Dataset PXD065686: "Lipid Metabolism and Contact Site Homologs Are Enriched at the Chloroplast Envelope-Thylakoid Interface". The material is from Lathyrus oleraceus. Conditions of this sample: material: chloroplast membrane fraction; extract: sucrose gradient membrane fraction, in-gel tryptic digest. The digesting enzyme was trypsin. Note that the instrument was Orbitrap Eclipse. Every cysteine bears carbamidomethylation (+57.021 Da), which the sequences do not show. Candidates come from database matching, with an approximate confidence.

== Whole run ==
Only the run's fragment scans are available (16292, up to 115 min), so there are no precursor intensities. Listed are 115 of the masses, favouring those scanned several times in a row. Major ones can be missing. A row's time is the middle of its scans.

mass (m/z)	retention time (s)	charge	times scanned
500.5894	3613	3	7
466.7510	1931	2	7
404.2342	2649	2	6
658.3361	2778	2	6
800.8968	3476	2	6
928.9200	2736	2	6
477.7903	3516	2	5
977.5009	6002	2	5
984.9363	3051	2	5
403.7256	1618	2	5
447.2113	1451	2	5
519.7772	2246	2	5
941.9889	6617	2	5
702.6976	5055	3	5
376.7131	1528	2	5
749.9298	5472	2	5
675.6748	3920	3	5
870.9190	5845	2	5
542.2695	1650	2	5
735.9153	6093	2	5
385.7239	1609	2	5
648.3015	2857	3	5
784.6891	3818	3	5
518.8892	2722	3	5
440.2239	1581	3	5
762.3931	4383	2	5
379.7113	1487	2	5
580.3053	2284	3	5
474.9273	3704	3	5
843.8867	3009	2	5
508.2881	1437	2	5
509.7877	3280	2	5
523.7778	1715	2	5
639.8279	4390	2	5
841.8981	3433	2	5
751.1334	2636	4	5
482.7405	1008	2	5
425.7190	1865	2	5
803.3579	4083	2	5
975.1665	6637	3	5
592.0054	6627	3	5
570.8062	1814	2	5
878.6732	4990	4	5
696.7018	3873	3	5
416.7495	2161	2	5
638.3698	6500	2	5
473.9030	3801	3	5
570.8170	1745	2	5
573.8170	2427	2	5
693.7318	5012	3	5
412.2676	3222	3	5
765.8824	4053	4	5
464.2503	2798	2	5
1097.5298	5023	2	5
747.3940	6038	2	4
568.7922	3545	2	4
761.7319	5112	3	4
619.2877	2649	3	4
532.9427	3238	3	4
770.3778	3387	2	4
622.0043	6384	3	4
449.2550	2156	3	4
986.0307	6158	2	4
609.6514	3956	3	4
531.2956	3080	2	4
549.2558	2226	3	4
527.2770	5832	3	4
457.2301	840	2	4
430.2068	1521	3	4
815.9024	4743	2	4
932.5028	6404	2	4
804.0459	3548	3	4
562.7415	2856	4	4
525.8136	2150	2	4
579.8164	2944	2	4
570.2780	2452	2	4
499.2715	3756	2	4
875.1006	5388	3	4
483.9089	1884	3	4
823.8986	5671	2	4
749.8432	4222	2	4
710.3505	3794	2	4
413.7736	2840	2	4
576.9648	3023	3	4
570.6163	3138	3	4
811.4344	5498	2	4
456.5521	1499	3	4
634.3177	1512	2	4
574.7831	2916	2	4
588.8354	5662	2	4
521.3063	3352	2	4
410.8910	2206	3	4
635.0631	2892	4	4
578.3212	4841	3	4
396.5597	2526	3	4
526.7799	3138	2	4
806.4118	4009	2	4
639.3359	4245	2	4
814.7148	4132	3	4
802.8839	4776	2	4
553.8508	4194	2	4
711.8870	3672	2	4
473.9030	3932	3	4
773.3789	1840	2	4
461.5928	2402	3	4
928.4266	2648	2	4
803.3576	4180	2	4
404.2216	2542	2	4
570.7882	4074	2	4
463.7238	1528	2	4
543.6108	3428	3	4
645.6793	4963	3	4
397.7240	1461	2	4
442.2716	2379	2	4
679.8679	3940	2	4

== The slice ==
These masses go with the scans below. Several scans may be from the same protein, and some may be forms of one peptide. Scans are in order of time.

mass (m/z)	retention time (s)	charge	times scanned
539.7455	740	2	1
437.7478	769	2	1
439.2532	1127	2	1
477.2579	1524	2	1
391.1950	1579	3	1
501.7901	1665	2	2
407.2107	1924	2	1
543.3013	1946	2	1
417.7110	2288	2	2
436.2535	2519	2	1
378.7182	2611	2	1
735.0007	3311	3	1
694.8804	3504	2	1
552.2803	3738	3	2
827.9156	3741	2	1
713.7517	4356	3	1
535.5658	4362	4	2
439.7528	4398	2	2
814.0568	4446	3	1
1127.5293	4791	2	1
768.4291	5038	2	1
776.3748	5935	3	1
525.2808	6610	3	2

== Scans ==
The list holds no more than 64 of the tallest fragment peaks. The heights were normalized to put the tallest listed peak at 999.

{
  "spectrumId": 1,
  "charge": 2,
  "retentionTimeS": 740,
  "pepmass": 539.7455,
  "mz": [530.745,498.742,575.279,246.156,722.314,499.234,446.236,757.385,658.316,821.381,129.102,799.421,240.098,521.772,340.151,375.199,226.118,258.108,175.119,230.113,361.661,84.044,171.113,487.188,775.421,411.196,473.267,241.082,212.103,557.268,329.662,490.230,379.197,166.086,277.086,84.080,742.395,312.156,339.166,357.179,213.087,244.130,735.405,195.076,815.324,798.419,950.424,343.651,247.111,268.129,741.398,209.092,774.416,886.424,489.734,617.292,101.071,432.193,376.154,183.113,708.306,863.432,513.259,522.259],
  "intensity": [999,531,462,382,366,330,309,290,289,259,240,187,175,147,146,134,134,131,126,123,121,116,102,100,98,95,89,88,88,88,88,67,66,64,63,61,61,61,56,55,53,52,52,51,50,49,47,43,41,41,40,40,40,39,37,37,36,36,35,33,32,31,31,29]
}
Ranked matches:
1. QEVM[+15.9949]EAEAR [0.99]
Protein: Photosynthetic NDH subunit of subcomplex B 4, chloroplastic (KIW84_055528, A0A9D5AFW4)
Peak assignments:
175.119	y1+
246.156	y2+
375.199	y3+
446.236	y4+
575.279	y5+
722.314	y6+
361.661	y6++
821.381	y7+
411.196	y7++
950.424	y8+
258.108	b2+
357.179	b3+
557.268	y5-H2O+
658.316	y6-CH4SO+
329.662	y6-CH4SO++
757.385	y7-CH4SO+
379.197	y7-CH4SO++
886.424	y8-CH4SO+
240.098	b2-H2O+
241.082	b2-NH3+
339.166	b3-H2O+
340.151	b3-NH3+
487.188	b4-NH3+
815.324	b7-H2O+
101.071	a1+
230.113	a2+
530.745	p-H2O++
247.111	int(VM[+15.9949])
277.086	int(M[+15.9949]E)
376.154	int(EVM[+15.9949])
84.044	imm(E-H2O)

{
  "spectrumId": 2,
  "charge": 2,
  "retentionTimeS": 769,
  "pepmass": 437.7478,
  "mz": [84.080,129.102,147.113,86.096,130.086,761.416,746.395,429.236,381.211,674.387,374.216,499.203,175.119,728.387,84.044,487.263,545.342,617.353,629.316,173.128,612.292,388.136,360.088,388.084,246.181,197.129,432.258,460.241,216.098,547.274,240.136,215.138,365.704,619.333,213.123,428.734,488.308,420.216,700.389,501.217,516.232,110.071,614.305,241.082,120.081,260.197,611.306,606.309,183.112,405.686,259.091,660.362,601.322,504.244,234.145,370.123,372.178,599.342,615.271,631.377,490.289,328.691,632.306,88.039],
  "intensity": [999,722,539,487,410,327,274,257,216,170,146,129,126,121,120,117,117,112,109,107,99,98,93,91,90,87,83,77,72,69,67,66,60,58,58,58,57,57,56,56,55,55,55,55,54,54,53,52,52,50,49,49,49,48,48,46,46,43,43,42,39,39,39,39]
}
Ranked matches:
1. KEEELVK [0.99]
Protein: Photosynthetic NDH subunit of subcomplex B 4, chloroplastic (KIW84_055528, A0A9D5AFW4)
Peak assignments:
147.113	y1+
246.181	y2+
488.308	y4+
617.353	y5+
746.395	y6+
516.232	b4+
629.316	b5+
728.387	b6+
129.102	y1-H2O+
130.086	y1-NH3+
599.342	y5-H2O+
240.136	b2-H2O+
499.203	b4-NH3+
611.306	b5-H2O+
612.292	b5-NH3+
601.322	a5+
700.389	a6+
429.236	p-NH3++
370.123	int(EEE-H2O)
372.178	int(EEL)
388.136	int(EEE)
84.044	imm(E-H2O)
84.080	imm(K-NH3)
86.096	imm(L/I)

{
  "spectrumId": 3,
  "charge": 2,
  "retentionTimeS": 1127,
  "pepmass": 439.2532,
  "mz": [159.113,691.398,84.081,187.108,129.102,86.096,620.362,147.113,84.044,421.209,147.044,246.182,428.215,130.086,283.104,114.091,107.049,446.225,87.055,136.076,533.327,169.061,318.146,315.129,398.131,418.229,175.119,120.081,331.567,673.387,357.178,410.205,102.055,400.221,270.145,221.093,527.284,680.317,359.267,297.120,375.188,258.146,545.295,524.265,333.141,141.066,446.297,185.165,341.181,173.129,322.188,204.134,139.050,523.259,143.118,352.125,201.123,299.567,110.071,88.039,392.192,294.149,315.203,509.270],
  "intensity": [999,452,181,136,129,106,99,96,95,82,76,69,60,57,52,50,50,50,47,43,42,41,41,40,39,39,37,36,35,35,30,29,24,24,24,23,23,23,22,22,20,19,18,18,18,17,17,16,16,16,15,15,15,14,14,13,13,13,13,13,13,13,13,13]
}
Ranked matches:
1. SVASSSLVK [0.99]
Protein: glutamate N-acetyltransferase (KIW84_061833, A0A9D4W3I3)
Peak assignments:
147.113	y1+
246.182	y2+
359.267	y3+
446.297	y4+
533.327	y5+
620.362	y6+
691.398	y7+
187.108	b2+
258.146	b3+
129.102	y1-H2O+
130.086	y1-NH3+
673.387	y7-H2O+
159.113	a2+
173.129	int(SL-CO)
201.123	int(SL)
333.141	int(ASSS)
375.188	int(SSSL)
84.081	imm(K-NH3)
86.096	imm(L/I)

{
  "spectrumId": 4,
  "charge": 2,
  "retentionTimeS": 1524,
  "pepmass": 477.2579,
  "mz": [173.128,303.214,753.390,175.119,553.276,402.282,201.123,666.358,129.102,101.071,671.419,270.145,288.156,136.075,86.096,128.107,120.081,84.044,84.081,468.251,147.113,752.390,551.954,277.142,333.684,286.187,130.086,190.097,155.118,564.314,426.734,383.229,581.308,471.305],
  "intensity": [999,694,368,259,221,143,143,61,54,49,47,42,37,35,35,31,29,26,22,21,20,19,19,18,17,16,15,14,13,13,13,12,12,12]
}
Ranked matches: unassigned

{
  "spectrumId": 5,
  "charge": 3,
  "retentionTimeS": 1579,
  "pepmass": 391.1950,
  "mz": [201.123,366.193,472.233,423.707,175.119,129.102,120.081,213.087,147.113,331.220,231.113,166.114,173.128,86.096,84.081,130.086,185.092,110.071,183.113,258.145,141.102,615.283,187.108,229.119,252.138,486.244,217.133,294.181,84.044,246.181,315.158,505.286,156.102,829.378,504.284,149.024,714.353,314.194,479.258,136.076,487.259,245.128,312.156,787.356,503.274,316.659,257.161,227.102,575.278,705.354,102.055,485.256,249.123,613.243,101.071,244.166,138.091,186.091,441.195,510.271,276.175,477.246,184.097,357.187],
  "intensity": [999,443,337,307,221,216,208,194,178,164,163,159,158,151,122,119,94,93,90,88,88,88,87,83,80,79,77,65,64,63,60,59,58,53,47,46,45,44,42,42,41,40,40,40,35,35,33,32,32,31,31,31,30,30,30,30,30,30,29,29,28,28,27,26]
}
Ranked matches:
1. DLPDVEGDRR [0.99]
Protein: Homogentisate phytyltransferase 2 (KIW84_062457, A0A9D4W552)
Peak assignments:
175.119	y1+
331.220	y2+
166.114	y2++
252.138	y4++
316.659	y5++
366.193	y6++
423.707	y7++
472.233	y8++
315.158	y8+++
229.119	b2+
441.195	b4+
314.194	y2-NH3+
485.256	y4-H2O+
486.244	y4-NH3+
615.283	y5-NH3+
714.353	y6-NH3+
357.187	y6-H2O++
829.378	y7-NH3+
201.123	a2+
185.092	int(PD-CO)
213.087	int(PD)
312.156	int(PDV)
613.243	int(PDVEGD)
84.044	imm(E-H2O)
86.096	imm(L/I)
102.055	imm(E)

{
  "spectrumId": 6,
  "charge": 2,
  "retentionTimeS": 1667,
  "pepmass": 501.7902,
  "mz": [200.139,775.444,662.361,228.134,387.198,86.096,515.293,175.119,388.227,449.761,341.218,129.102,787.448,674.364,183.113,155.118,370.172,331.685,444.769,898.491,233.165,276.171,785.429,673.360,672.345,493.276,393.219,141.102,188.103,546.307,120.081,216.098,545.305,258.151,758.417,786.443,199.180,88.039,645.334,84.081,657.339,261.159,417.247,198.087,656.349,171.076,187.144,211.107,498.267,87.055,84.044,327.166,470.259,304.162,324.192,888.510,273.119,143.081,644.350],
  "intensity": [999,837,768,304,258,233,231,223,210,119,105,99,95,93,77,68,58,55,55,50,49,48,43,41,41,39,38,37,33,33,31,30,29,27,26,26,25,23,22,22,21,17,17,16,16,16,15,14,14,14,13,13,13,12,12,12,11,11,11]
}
Ranked matches:
1. NIIFKPDR [0.99]
Protein: Cyanobacterial aminoacyl-tRNA synthetase CAAD domain-containing protein (KIW84_030058, A0A9D4XS07)
Peak assignments:
175.119	y1+
387.198	y3+
515.293	y4+
258.151	y4++
662.361	y5+
331.685	y5++
775.444	y6+
388.227	y6++
444.769	y7++
228.134	b2+
341.218	b3+
273.119	y2-NH3+
370.172	y3-NH3+
498.267	y4-NH3+
644.350	y5-H2O+
645.334	y5-NH3+
758.417	y6-NH3+
211.107	b2-NH3+
324.192	b3-NH3+
87.055	a1+
200.139	a2+
493.276	p-NH3++
233.165	int(IF-CO)
261.159	int(IF)
276.171	int(FK)
84.081	imm(K-NH3)
86.096	imm(L/I)
88.039	imm(D)
120.081	imm(F)
Probable second peptide in the scan: NTLQQLER, 2+, precursor 501.27. Ions: b2+ 216.098, y2+ 304.162, y3+ 417.247, y4+ 545.305, y5+ 673.360, y6+ 786.443

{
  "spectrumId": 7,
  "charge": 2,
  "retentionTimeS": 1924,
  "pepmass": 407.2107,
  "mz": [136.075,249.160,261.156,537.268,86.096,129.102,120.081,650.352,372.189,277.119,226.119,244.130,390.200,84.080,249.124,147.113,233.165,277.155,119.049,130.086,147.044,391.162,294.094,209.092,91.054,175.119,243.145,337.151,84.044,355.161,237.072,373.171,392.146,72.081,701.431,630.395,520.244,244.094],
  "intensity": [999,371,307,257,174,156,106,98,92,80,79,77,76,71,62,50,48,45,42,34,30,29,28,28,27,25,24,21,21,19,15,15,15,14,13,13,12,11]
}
Ranked matches: unassigned

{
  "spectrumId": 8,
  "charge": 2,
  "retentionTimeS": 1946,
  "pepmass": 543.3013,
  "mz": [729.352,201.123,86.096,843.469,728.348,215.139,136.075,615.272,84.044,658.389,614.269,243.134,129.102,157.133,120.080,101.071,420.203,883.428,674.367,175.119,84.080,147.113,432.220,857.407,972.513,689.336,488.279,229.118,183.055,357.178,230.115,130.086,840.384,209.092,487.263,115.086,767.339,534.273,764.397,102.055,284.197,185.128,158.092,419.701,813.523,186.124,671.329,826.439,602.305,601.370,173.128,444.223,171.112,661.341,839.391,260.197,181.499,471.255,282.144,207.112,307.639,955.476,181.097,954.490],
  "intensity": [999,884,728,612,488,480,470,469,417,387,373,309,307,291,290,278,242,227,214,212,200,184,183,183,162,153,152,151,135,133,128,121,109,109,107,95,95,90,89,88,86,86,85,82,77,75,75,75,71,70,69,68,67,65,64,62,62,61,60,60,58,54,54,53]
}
Ranked matches:
1. IENAGLNNLK [0.99]
Protein: Protein COFACTOR ASSEMBLY OF COMPLEX C SUBUNIT B ccb2 (KIW84_013222, A0A9D5GXE5)
Peak assignments:
147.113	y1+
260.197	y2+
488.279	y4+
601.370	y5+
658.389	y6+
843.469	y8+
972.513	y9+
243.134	b2+
357.178	b3+
129.102	y1-H2O+
130.086	y1-NH3+
471.255	y4-NH3+
826.439	y8-NH3+
215.139	a2+
84.044	imm(E-H2O)
84.080	imm(K-NH3)
86.096	imm(L/I)
102.055	imm(E)

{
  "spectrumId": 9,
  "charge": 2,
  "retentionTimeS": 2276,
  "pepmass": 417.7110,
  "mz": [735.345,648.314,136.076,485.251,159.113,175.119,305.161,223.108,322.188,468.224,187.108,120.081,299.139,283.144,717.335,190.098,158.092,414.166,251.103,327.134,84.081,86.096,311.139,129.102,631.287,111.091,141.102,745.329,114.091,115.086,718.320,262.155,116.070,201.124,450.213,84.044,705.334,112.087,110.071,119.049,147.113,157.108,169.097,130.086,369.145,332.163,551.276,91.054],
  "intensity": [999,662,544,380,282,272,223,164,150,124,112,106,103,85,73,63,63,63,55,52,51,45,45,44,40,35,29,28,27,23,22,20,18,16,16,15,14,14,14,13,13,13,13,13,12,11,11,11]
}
Ranked matches: unassigned

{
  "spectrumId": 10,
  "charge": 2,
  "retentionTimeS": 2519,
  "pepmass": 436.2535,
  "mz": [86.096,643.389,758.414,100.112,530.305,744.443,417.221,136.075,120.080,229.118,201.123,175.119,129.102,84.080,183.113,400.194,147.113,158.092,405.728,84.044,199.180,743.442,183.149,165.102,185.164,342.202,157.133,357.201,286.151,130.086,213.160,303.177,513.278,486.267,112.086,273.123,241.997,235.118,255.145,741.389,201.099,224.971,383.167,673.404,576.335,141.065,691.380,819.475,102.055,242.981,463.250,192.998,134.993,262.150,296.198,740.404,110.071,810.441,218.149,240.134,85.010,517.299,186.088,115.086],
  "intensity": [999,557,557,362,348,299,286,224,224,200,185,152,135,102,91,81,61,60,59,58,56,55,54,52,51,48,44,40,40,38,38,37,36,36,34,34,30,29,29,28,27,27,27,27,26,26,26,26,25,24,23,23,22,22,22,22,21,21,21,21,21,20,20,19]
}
Ranked matches:
1. IDLLNQR [0.99]
Protein: Endoplasmic reticulum transmembrane protein (KIW84_070297, A0A9D4VGC5)
Peak assignments:
175.119	y1+
303.177	y2+
417.221	y3+
530.305	y4+
643.389	y5+
758.414	y6+
229.118	b2+
342.202	b3+
158.092	y1-NH3+
286.151	y2-NH3+
400.194	y3-NH3+
513.278	y4-NH3+
740.404	y6-H2O+
741.389	y6-NH3+
201.123	a2+
84.044	imm(Q-NH3)
86.096	imm(L/I)
112.086	imm(R-NH3)

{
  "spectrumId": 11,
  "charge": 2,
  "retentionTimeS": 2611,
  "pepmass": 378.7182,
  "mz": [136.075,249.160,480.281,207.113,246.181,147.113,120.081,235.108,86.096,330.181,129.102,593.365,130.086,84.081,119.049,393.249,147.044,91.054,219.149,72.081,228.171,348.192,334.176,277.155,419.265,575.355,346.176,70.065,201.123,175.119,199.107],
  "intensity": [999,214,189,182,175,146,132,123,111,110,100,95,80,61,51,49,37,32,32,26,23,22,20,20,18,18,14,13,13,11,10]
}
Ranked matches: no confident match

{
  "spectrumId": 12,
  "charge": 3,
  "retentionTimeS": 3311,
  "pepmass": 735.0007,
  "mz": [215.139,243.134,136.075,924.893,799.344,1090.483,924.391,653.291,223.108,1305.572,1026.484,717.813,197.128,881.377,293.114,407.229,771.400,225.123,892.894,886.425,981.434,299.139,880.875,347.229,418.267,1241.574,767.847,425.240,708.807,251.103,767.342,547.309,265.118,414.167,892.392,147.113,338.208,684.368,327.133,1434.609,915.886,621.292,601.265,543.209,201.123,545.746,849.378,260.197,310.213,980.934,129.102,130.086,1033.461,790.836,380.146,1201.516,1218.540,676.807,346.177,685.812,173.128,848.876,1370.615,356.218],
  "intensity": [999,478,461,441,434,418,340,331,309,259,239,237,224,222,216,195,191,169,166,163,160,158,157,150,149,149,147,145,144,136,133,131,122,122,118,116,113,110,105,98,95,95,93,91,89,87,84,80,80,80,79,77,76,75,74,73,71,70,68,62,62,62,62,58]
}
Ranked matches:
1. ELISYYESQGM[+15.9949]DSHEASLK [0.99]
Protein: Uncharacterized protein (KIW84_071551, A0A9D4ZTV3)
Peak assignments:
147.113	y1+
260.197	y2+
347.229	y3+
418.267	y4+
547.309	y5+
684.368	y6+
771.400	y7+
886.425	y8+
1033.461	y9+
1090.483	y10+
545.746	y10++
1218.540	y11+
1305.572	y12+
653.291	y12++
1434.609	y13+
717.813	y13++
799.344	y14++
880.875	y15++
924.391	y16++
980.934	y17++
243.134	b2+
356.218	b3+
129.102	y1-H2O+
130.086	y1-NH3+
201.123	y4-NH3++
1026.484	y10-CH4SO+
1201.516	y11-NH3+
601.265	y11-NH3++
1241.574	y12-CH4SO+
621.292	y12-CH4SO++
1370.615	y13-CH4SO+
685.812	y13-CH4SO++
708.807	y13-H2O++
767.342	y14-CH4SO++
790.836	y14-NH3++
848.876	y15-CH4SO++
892.392	y16-CH4SO++
915.886	y16-NH3++
225.123	b2-H2O+
338.208	b3-H2O+
425.240	b4-H2O+
215.139	a2+
223.108	int(SY-CO)
251.103	int(SY)
265.118	int(YE-CO)
293.114	int(YE)
299.139	int(YY-CO)
327.133	int(YY)
380.146	int(YES)
414.167	int(SYY)
543.209	int(SYYE)
136.075	imm(Y)
767.847	y14-CH4SO++ iso1
849.378	y15-CH4SO++ iso1
881.377	y15++ iso1
892.894	y16-CH4SO++ iso1
924.893	y16++ iso1
981.434	y17++ iso1

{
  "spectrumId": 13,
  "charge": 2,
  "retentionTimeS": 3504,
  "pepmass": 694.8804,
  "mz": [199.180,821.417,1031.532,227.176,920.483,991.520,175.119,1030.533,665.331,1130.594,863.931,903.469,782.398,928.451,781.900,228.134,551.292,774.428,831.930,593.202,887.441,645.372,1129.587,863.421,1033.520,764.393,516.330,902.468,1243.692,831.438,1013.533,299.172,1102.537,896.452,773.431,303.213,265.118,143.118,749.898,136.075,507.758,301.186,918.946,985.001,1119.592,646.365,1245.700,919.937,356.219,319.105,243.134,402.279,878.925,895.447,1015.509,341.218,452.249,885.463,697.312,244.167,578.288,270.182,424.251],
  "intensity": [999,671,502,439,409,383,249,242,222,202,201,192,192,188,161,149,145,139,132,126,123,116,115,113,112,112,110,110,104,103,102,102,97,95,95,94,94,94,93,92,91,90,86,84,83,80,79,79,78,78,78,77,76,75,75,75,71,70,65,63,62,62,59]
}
Ranked matches:
1. GLVQAVGVSNYGPK [0.99]
Protein: Pyridoxine 4-dehydrogenase (KIW84_052299, A0A9D4WPL1)
Peak assignments:
244.167	y2+
301.186	y3+
578.288	y5+
665.331	y6+
764.393	y7+
821.417	y8+
920.483	y9+
991.520	y10+
1119.592	y11+
270.182	b3+
902.468	y9-H2O+
903.469	y9-NH3+
1102.537	y11-NH3+
551.292	y11-H2O++
452.249	b5-NH3+
143.118	a2+
228.134	int(AVG)
299.172	int(VQA)
341.218	int(LVQ)
136.075	imm(Y)
Probable second peptide in the scan: LLEYGNM[+15.9949]LVQEQENVKR, 3+, precursor 693.69. Ions: y1+ 175.119, b2+ 227.176, y2+ 303.213, b3+ 356.219, y5+ 645.372, y6+ 773.431, y8+ 1030.533

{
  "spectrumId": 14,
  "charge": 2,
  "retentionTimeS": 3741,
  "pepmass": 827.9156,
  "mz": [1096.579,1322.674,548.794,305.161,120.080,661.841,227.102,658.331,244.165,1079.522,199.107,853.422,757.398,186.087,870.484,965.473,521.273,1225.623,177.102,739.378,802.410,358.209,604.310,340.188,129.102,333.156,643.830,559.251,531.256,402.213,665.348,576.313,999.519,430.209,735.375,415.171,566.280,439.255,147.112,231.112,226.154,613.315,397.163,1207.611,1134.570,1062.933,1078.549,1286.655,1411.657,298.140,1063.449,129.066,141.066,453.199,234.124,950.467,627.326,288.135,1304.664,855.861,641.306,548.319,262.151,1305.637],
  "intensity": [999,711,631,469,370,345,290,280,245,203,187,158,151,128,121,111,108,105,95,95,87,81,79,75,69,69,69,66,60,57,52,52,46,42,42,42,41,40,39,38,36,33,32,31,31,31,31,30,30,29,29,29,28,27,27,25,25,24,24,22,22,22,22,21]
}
Ranked matches:
1. AGGFPEPELVHYNPK [0.99]
Protein: Chloroplast stem-loop binding protein of 41 kDa b (KIW84_030679, A0A9D4XT18)
Peak assignments:
147.112	y1+
244.165	y2+
358.209	y3+
521.273	y4+
658.331	y5+
757.398	y6+
870.484	y7+
999.519	y8+
1096.579	y9+
548.794	y9++
1225.623	y10+
613.315	y10++
1322.674	y11+
661.841	y11++
735.375	y12++
129.066	b2+
186.087	b3+
333.156	b4+
430.209	b5+
559.251	b6+
1411.657	b13+
129.102	y1-H2O+
226.154	y2-H2O+
641.306	y5-NH3+
1207.611	y10-H2O+
604.310	y10-H2O++
1304.664	y11-H2O+
1305.637	y11-NH3+
305.161	a4+
402.213	a5+
531.256	a6+
199.107	int(PE-CO)
227.102	int(PE)
340.188	int(PEL)
415.171	int(HYN)
439.255	int(PELV)
453.199	int(PEPE)
566.280	int(PEPEL)
576.313	int(PELVH)
665.348	int(PEPELV)
739.378	int(PELVHY)
120.080	imm(F)

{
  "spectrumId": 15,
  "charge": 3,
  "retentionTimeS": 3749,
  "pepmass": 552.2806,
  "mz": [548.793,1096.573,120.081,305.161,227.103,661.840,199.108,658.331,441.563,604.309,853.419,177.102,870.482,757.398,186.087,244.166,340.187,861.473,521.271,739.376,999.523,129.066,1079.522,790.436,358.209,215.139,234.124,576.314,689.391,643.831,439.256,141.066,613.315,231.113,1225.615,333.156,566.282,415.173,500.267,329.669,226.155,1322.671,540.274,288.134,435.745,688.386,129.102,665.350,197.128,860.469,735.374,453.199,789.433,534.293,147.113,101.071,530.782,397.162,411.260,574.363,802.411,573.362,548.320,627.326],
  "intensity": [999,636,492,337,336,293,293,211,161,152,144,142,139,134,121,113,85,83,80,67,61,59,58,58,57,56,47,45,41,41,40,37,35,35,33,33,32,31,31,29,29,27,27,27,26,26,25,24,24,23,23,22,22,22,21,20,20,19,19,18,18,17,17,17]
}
Same neutral mass as scan 14, at another charge and at about the same time. Shared peaks include scan 14's y8+, y9+, y9++, y10+, y10++, y11+, y11++ and y12++.
Ranked matches:
1. AGGFPEPELVHYNPK [0.99]
Protein: Chloroplast stem-loop binding protein of 41 kDa b (KIW84_030679, A0A9D4XT18)
Peak assignments:
147.113	y1+
244.166	y2+
358.209	y3+
521.271	y4+
658.331	y5+
329.669	y5++
757.398	y6+
870.482	y7+
435.745	y7++
999.523	y8+
500.267	y8++
1096.573	y9+
548.793	y9++
1225.615	y10+
613.315	y10++
1322.671	y11+
661.840	y11++
735.374	y12++
129.066	b2+
186.087	b3+
333.156	b4+
129.102	y1-H2O+
226.155	y2-H2O+
540.274	y9-NH3++
604.309	y10-H2O++
101.071	a2+
305.161	a4+
199.108	int(PE-CO)
227.103	int(PE)
340.187	int(PEL)
415.173	int(HYN)
439.256	int(PELV)
453.199	int(PEPE)
566.282	int(PEPEL)
576.314	int(PELVH)
665.350	int(PEPELV)
739.376	int(PELVHY)
120.081	imm(F)
Probable second peptide in the scan: ELATDIEALK, 2+, precursor 551.80. Ions: y5+ 573.362, y6+ 688.386, y7+ 789.433, y8+ 860.469

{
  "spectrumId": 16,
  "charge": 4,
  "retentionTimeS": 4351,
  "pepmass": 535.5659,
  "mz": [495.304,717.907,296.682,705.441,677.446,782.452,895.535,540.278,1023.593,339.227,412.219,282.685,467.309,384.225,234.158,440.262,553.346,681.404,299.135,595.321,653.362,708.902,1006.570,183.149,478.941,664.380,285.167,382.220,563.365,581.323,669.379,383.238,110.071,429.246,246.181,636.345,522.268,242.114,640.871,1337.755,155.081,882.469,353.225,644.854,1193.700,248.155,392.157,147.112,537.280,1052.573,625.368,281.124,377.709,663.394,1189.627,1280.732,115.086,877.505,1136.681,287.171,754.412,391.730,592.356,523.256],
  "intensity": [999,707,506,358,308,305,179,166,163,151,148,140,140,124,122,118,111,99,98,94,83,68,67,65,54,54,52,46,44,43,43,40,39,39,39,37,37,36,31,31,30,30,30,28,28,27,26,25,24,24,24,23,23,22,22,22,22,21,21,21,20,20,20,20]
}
Ranked matches:
1. AGRPIPIPGSGIQITQLGHVK [0.99]
Protein: Chloroplast stem-loop binding protein of 41 kDa b (KIW84_030679, A0A9D4XT18)
Peak assignments:
147.112	y1+
246.181	y2+
383.238	y3+
440.262	y4+
553.346	y5+
681.404	y6+
782.452	y7+
391.730	y7++
895.535	y8+
1023.593	y9+
1136.681	y10+
1193.700	y11+
1280.732	y12+
640.871	y12++
1337.755	y13+
669.379	y13++
717.907	y14++
478.941	y14+++
285.167	b3+
382.220	b4+
495.304	b5+
248.155	b5++
592.356	b6+
296.682	b6++
705.441	b7+
353.225	b7++
664.380	y6-NH3+
1006.570	y9-NH3+
708.902	y14-H2O++
467.309	a5+
677.446	a7+
155.081	int(PG)
242.114	int(PGS)
299.135	int(PGSG)
412.219	int(PGSGI)
540.278	int(PGSGIQ)
110.071	imm(H)

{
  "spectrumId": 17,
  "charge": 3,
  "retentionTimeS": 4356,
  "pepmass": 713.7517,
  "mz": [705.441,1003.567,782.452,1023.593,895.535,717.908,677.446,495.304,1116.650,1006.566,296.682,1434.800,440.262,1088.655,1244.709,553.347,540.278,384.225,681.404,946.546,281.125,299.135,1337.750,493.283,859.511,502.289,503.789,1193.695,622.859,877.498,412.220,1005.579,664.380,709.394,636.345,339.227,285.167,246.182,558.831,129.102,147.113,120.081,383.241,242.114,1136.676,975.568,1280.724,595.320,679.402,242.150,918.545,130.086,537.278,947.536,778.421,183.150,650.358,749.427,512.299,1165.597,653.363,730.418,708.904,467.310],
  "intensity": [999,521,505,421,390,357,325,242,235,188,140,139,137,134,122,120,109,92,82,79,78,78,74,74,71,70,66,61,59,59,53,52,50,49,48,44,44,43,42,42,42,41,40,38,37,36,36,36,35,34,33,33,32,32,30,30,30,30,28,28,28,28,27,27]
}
The same neutral mass as scan 16, in a different charge state and at about the same time. Shared peaks include that scan's y7+, y8+, y9+, y10+, y11+, y12+, y13+ and y14++.
Ranked matches:
1. AGRPIPIPGSGIQITQLGHVK [0.99]
Protein: Chloroplast stem-loop binding protein of 41 kDa b (KIW84_030679, A0A9D4XT18)
Peak assignments:
147.113	y1+
246.182	y2+
383.241	y3+
440.262	y4+
553.347	y5+
681.404	y6+
782.452	y7+
895.535	y8+
1023.593	y9+
512.299	y9++
1136.676	y10+
1193.695	y11+
1280.724	y12+
1337.750	y13+
1434.800	y14+
717.908	y14++
285.167	b3+
495.304	b5+
296.682	b6++
705.441	b7+
859.511	b9+
946.546	b10+
1003.567	b11+
502.289	b11++
1116.650	b12+
558.831	b12++
1244.709	b13+
622.859	b13++
679.402	b14++
947.536	b19++
129.102	y1-H2O+
130.086	y1-NH3+
664.380	y6-NH3+
1005.579	y9-H2O+
1006.566	y9-NH3+
503.789	y9-NH3++
708.904	y14-H2O++
709.394	y14-NH3++
493.283	b11-H2O++
467.310	a5+
677.446	a7+
975.568	a11+
1088.655	a12+
242.114	int(PGS)
242.150	int(IQ)
299.135	int(PGSG)
412.220	int(PGSGI)
540.278	int(PGSGIQ)

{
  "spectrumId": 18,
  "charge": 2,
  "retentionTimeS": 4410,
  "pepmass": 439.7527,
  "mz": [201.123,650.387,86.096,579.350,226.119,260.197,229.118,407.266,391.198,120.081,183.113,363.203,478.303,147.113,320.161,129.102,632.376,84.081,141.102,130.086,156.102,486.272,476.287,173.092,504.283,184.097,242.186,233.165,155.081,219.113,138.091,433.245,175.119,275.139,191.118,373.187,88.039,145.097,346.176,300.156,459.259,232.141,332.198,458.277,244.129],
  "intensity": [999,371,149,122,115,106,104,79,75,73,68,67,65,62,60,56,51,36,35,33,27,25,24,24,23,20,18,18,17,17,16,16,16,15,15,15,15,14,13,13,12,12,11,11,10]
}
Ranked matches:
1. DLATAFLK [0.99]
Protein: Chloroplast stem-loop binding protein of 41 kDa b (KIW84_030679, A0A9D4XT18)
Peak assignments:
147.113	y1+
260.197	y2+
407.266	y3+
478.303	y4+
579.350	y5+
650.387	y6+
229.118	b2+
300.156	b3+
129.102	y1-H2O+
130.086	y1-NH3+
242.186	y2-H2O+
632.376	y6-H2O+
88.039	a1+
201.123	a2+
145.097	int(AT-CO)
155.081	int(AT-H2O)
173.092	int(AT)
191.118	int(AF-CO)
219.113	int(AF)
226.119	int(ATA-H2O)
244.129	int(ATA)
320.161	int(TAF)
332.198	int(AFL)
391.198	int(ATAF)
433.245	int(TAFL)
84.081	imm(K-NH3)
86.096	imm(L/I)
120.081	imm(F)

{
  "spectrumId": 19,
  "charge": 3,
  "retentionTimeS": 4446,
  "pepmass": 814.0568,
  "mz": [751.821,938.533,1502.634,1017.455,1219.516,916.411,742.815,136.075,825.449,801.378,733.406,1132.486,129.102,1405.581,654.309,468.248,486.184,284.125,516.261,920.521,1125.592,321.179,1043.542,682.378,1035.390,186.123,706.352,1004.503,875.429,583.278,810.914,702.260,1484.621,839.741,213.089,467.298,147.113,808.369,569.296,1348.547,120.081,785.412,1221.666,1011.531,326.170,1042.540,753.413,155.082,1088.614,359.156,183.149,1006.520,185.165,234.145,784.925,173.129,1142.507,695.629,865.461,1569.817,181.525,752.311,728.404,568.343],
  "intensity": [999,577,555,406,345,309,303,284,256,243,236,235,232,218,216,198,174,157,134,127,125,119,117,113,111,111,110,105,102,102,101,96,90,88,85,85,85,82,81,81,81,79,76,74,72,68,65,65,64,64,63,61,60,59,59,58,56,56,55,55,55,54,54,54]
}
Ranked matches:
1. GKAPITQQ[+0.9840]LPGESDTDFADFSSK [0.55]
2. GKAPITQ[+0.9840]QLPGESDTDFADFSSK [0.45]
These differ only in where the modification sits.
Protein: Chloroplast stem-loop binding protein of 41 kDa b (KIW84_030679, A0A9D4XT18)
Peak assignments (first sequence):
147.113	y1+
234.145	y2+
321.179	y3+
468.248	y4+
583.278	y5+
654.309	y6+
801.378	y7+
916.411	y8+
1017.455	y9+
1132.486	y10+
1219.516	y11+
1348.547	y12+
1405.581	y13+
1502.634	y14+
751.821	y14++
808.369	y15++
186.123	b2+
467.298	b5+
568.343	b6+
825.449	b8+
938.533	b9+
1221.666	b12+
129.102	y1-H2O+
1484.621	y14-H2O+
742.815	y14-H2O++
120.081	b3-H2O++
920.521	b9-H2O+
155.082	int(PG)
284.125	int(PGE)
359.156	int(TQQ[+0.9840])
486.184	int(PGESD)
569.296	int(PITQQ[+0.9840])
682.378	int(PITQQ[+0.9840]L)

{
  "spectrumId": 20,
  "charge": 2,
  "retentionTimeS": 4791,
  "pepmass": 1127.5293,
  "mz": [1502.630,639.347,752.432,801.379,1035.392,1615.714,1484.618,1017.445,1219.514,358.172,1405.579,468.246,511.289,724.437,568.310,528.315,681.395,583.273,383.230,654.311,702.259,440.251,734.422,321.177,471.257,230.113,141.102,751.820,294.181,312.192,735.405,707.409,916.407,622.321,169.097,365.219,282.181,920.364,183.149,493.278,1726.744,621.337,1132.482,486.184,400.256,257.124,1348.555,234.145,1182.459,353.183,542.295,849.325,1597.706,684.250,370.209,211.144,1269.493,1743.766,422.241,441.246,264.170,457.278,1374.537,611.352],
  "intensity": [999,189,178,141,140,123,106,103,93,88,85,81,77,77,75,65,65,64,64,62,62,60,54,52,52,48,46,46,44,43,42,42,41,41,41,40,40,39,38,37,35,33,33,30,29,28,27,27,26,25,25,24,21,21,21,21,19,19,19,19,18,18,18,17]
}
Ranked matches:
1. APITQQLPGESDTDFADFSSK [0.99]
Protein: Chloroplast stem-loop binding protein of 41 kDa b (KIW84_030679, A0A9D4XT18)
Peak assignments:
234.145	y2+
321.177	y3+
468.246	y4+
583.273	y5+
654.311	y6+
801.379	y7+
916.407	y8+
1017.445	y9+
1132.482	y10+
1219.514	y11+
1348.555	y12+
1405.579	y13+
1502.630	y14+
751.820	y14++
1615.714	y15+
1743.766	y16+
169.097	b2+
282.181	b3+
383.230	b4+
511.289	b5+
639.347	b6+
752.432	b7+
1484.618	y14-H2O+
1597.706	y15-H2O+
1726.744	y16-NH3+
264.170	b3-H2O+
365.219	b4-H2O+
493.278	b5-H2O+
621.337	b6-H2O+
622.321	b6-NH3+
734.422	b7-H2O+
735.405	b7-NH3+
141.102	a2+
611.352	a6+
724.437	a7+
183.149	int(PI-CO)
211.144	int(PI)
230.113	int(TQ)
257.124	int(QQ)
294.181	int(PIT-H2O)
312.192	int(PIT)
358.172	int(TQQ)
370.209	int(QQL)
440.251	int(PITQ)
471.257	int(ITQQ)
486.184	int(PGESD)
568.310	int(PITQQ)
681.395	int(PITQQL)

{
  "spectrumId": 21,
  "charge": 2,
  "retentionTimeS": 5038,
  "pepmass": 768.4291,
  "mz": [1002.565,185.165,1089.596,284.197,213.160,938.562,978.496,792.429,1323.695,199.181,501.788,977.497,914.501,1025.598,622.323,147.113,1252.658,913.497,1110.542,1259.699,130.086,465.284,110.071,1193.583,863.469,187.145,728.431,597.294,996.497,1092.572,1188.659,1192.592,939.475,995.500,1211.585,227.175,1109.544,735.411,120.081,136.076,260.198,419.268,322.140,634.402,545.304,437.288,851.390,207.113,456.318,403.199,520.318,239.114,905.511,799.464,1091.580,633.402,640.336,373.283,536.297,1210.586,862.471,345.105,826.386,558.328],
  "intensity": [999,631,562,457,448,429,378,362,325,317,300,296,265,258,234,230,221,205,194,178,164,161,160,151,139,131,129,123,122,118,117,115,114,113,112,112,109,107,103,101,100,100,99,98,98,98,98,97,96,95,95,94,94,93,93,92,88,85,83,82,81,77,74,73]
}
Ranked matches:
1. VIAYSPLGLGM[+15.9949]LTGK [0.99]
Protein: Pyridoxine 4-dehydrogenase (KIW84_052299, A0A9D4WPL1)
Peak assignments:
147.113	y1+
622.323	y6+
735.411	y7+
792.429	y8+
905.511	y9+
1002.565	y10+
501.788	y10++
1089.596	y11+
545.304	y11++
1252.658	y12+
1323.695	y13+
213.160	b2+
284.197	b3+
130.086	y1-NH3+
558.328	y6-CH4SO+
728.431	y8-CH4SO+
938.562	y10-CH4SO+
1025.598	y11-CH4SO+
536.297	y11-H2O++
1188.659	y12-CH4SO+
1259.699	y13-CH4SO+
185.165	a2+
322.140	int(AYS)
136.076	imm(Y)

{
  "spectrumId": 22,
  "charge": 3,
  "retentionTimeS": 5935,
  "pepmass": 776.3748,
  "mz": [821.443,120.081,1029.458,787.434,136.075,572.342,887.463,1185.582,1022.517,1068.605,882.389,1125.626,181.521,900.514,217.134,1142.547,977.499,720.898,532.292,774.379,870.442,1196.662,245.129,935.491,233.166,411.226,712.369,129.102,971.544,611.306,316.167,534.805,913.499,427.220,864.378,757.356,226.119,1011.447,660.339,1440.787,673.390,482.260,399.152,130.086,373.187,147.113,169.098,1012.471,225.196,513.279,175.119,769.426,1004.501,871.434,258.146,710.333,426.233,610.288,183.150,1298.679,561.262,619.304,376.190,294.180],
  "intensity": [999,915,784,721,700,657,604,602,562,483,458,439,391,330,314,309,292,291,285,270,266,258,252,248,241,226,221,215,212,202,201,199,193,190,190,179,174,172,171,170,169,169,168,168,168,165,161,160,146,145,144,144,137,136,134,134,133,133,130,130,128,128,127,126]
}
Ranked matches:
1. TPLDPDADGFIYSNPIETSFK [0.99]
Protein: SAP domain-containing protein (KIW84_063823, A0A9D4WAX2)
Peak assignments:
147.113	y1+
294.180	y2+
482.260	y4+
611.306	y5+
821.443	y7+
411.226	y7++
935.491	y8+
1022.517	y9+
1185.582	y10+
1298.679	y11+
427.220	b4+
710.333	b7+
882.389	b9+
1029.458	b10+
1142.547	b11+
129.102	y1-H2O+
130.086	y1-NH3+
1004.501	y9-H2O+
864.378	b9-H2O+
1011.447	b10-H2O+
399.152	int(DPDA)
120.081	imm(F)
136.075	imm(Y)

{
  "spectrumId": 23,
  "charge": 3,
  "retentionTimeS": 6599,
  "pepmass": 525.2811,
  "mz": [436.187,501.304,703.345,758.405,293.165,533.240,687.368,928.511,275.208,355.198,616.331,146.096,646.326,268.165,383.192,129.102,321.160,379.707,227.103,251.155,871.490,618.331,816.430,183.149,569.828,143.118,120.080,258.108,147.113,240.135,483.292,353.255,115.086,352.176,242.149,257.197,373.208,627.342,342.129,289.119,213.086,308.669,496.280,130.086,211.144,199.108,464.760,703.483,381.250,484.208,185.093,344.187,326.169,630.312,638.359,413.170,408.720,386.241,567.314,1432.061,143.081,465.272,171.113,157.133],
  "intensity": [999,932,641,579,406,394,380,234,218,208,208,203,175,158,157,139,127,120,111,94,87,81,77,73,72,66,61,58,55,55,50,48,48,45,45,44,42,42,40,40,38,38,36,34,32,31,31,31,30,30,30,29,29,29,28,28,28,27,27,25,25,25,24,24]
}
Ranked matches: no peptide assigned

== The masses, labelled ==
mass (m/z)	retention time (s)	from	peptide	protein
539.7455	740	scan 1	QEVM[+15.9949]EAEAR	Photosynthetic NDH subunit of subcomplex B 4, chloroplastic (A0A9D5AFW4)
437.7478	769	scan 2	KEEELVK	Photosynthetic NDH subunit of subcomplex B 4, chloroplastic (A0A9D5AFW4)
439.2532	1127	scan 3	SVASSSLVK	glutamate N-acetyltransferase (A0A9D4W3I3)
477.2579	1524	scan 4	unknown	-
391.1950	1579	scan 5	DLPDVEGDRR	Homogentisate phytyltransferase 2 (A0A9D4W552)
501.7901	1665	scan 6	NIIFKPDR	Cyanobacterial aminoacyl-tRNA synthetase CAAD domain-containing protein (A0A9D4XS07)
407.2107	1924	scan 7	unknown	-
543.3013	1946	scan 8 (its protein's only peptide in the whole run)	IENAGLNNLK	Protein COFACTOR ASSEMBLY OF COMPLEX C SUBUNIT B ccb2 (A0A9D5GXE5) (rests on one peptide)
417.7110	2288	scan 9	unknown	-
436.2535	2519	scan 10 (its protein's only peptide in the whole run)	IDLLNQR	Endoplasmic reticulum transmembrane protein (A0A9D4VGC5) (rests on one peptide)
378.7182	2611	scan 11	unknown	-
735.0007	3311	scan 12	ELISYYESQGM[+15.9949]DSHEASLK	Uncharacterized protein (A0A9D4ZTV3)
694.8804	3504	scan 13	GLVQAVGVSNYGPK	Pyridoxine 4-dehydrogenase (A0A9D4WPL1)
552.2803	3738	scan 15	AGGFPEPELVHYNPK	Chloroplast stem-loop binding protein of 41 kDa b (A0A9D4XT18)
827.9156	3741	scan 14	AGGFPEPELVHYNPK	Chloroplast stem-loop binding protein of 41 kDa b (A0A9D4XT18)
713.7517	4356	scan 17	AGRPIPIPGSGIQITQLGHVK	Chloroplast stem-loop binding protein of 41 kDa b (A0A9D4XT18)
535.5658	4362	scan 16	AGRPIPIPGSGIQITQLGHVK	Chloroplast stem-loop binding protein of 41 kDa b (A0A9D4XT18)
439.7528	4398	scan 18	DLATAFLK	Chloroplast stem-loop binding protein of 41 kDa b (A0A9D4XT18)
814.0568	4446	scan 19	GKAPITQQ[+0.9840]LPGESDTDFADFSSK (site uncertain)	Chloroplast stem-loop binding protein of 41 kDa b (A0A9D4XT18)
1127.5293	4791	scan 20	APITQQLPGESDTDFADFSSK	Chloroplast stem-loop binding protein of 41 kDa b (A0A9D4XT18)
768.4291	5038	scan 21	VIAYSPLGLGM[+15.9949]LTGK	Pyridoxine 4-dehydrogenase (A0A9D4WPL1)
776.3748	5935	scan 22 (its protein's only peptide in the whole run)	TPLDPDADGFIYSNPIETSFK	SAP domain-containing protein (A0A9D4WAX2) (rests on one peptide)
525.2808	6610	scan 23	unknown	-

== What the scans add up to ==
- Scans 1 and 2: 2 peptides of Photosynthetic NDH subunit of subcomplex B 4, chloroplastic (KIW84_055528, A0A9D5AFW4). These scans cover residues 145-153 and 181-187 of its 187 residues.
- Scans 13 and 21: 2 peptides of Pyridoxine 4-dehydrogenase (KIW84_052299, A0A9D4WPL1). These scans cover residues 184-197 and 243-257 of its 360 residues.
- Scans 14, 15, 16, 17, 18, 19 and 20: 5 peptides of Chloroplast stem-loop binding protein of 41 kDa b (KIW84_030679, A0A9D4XT18). These scans cover residues 86-108, 231-259 and 291-305 of its 533 residues.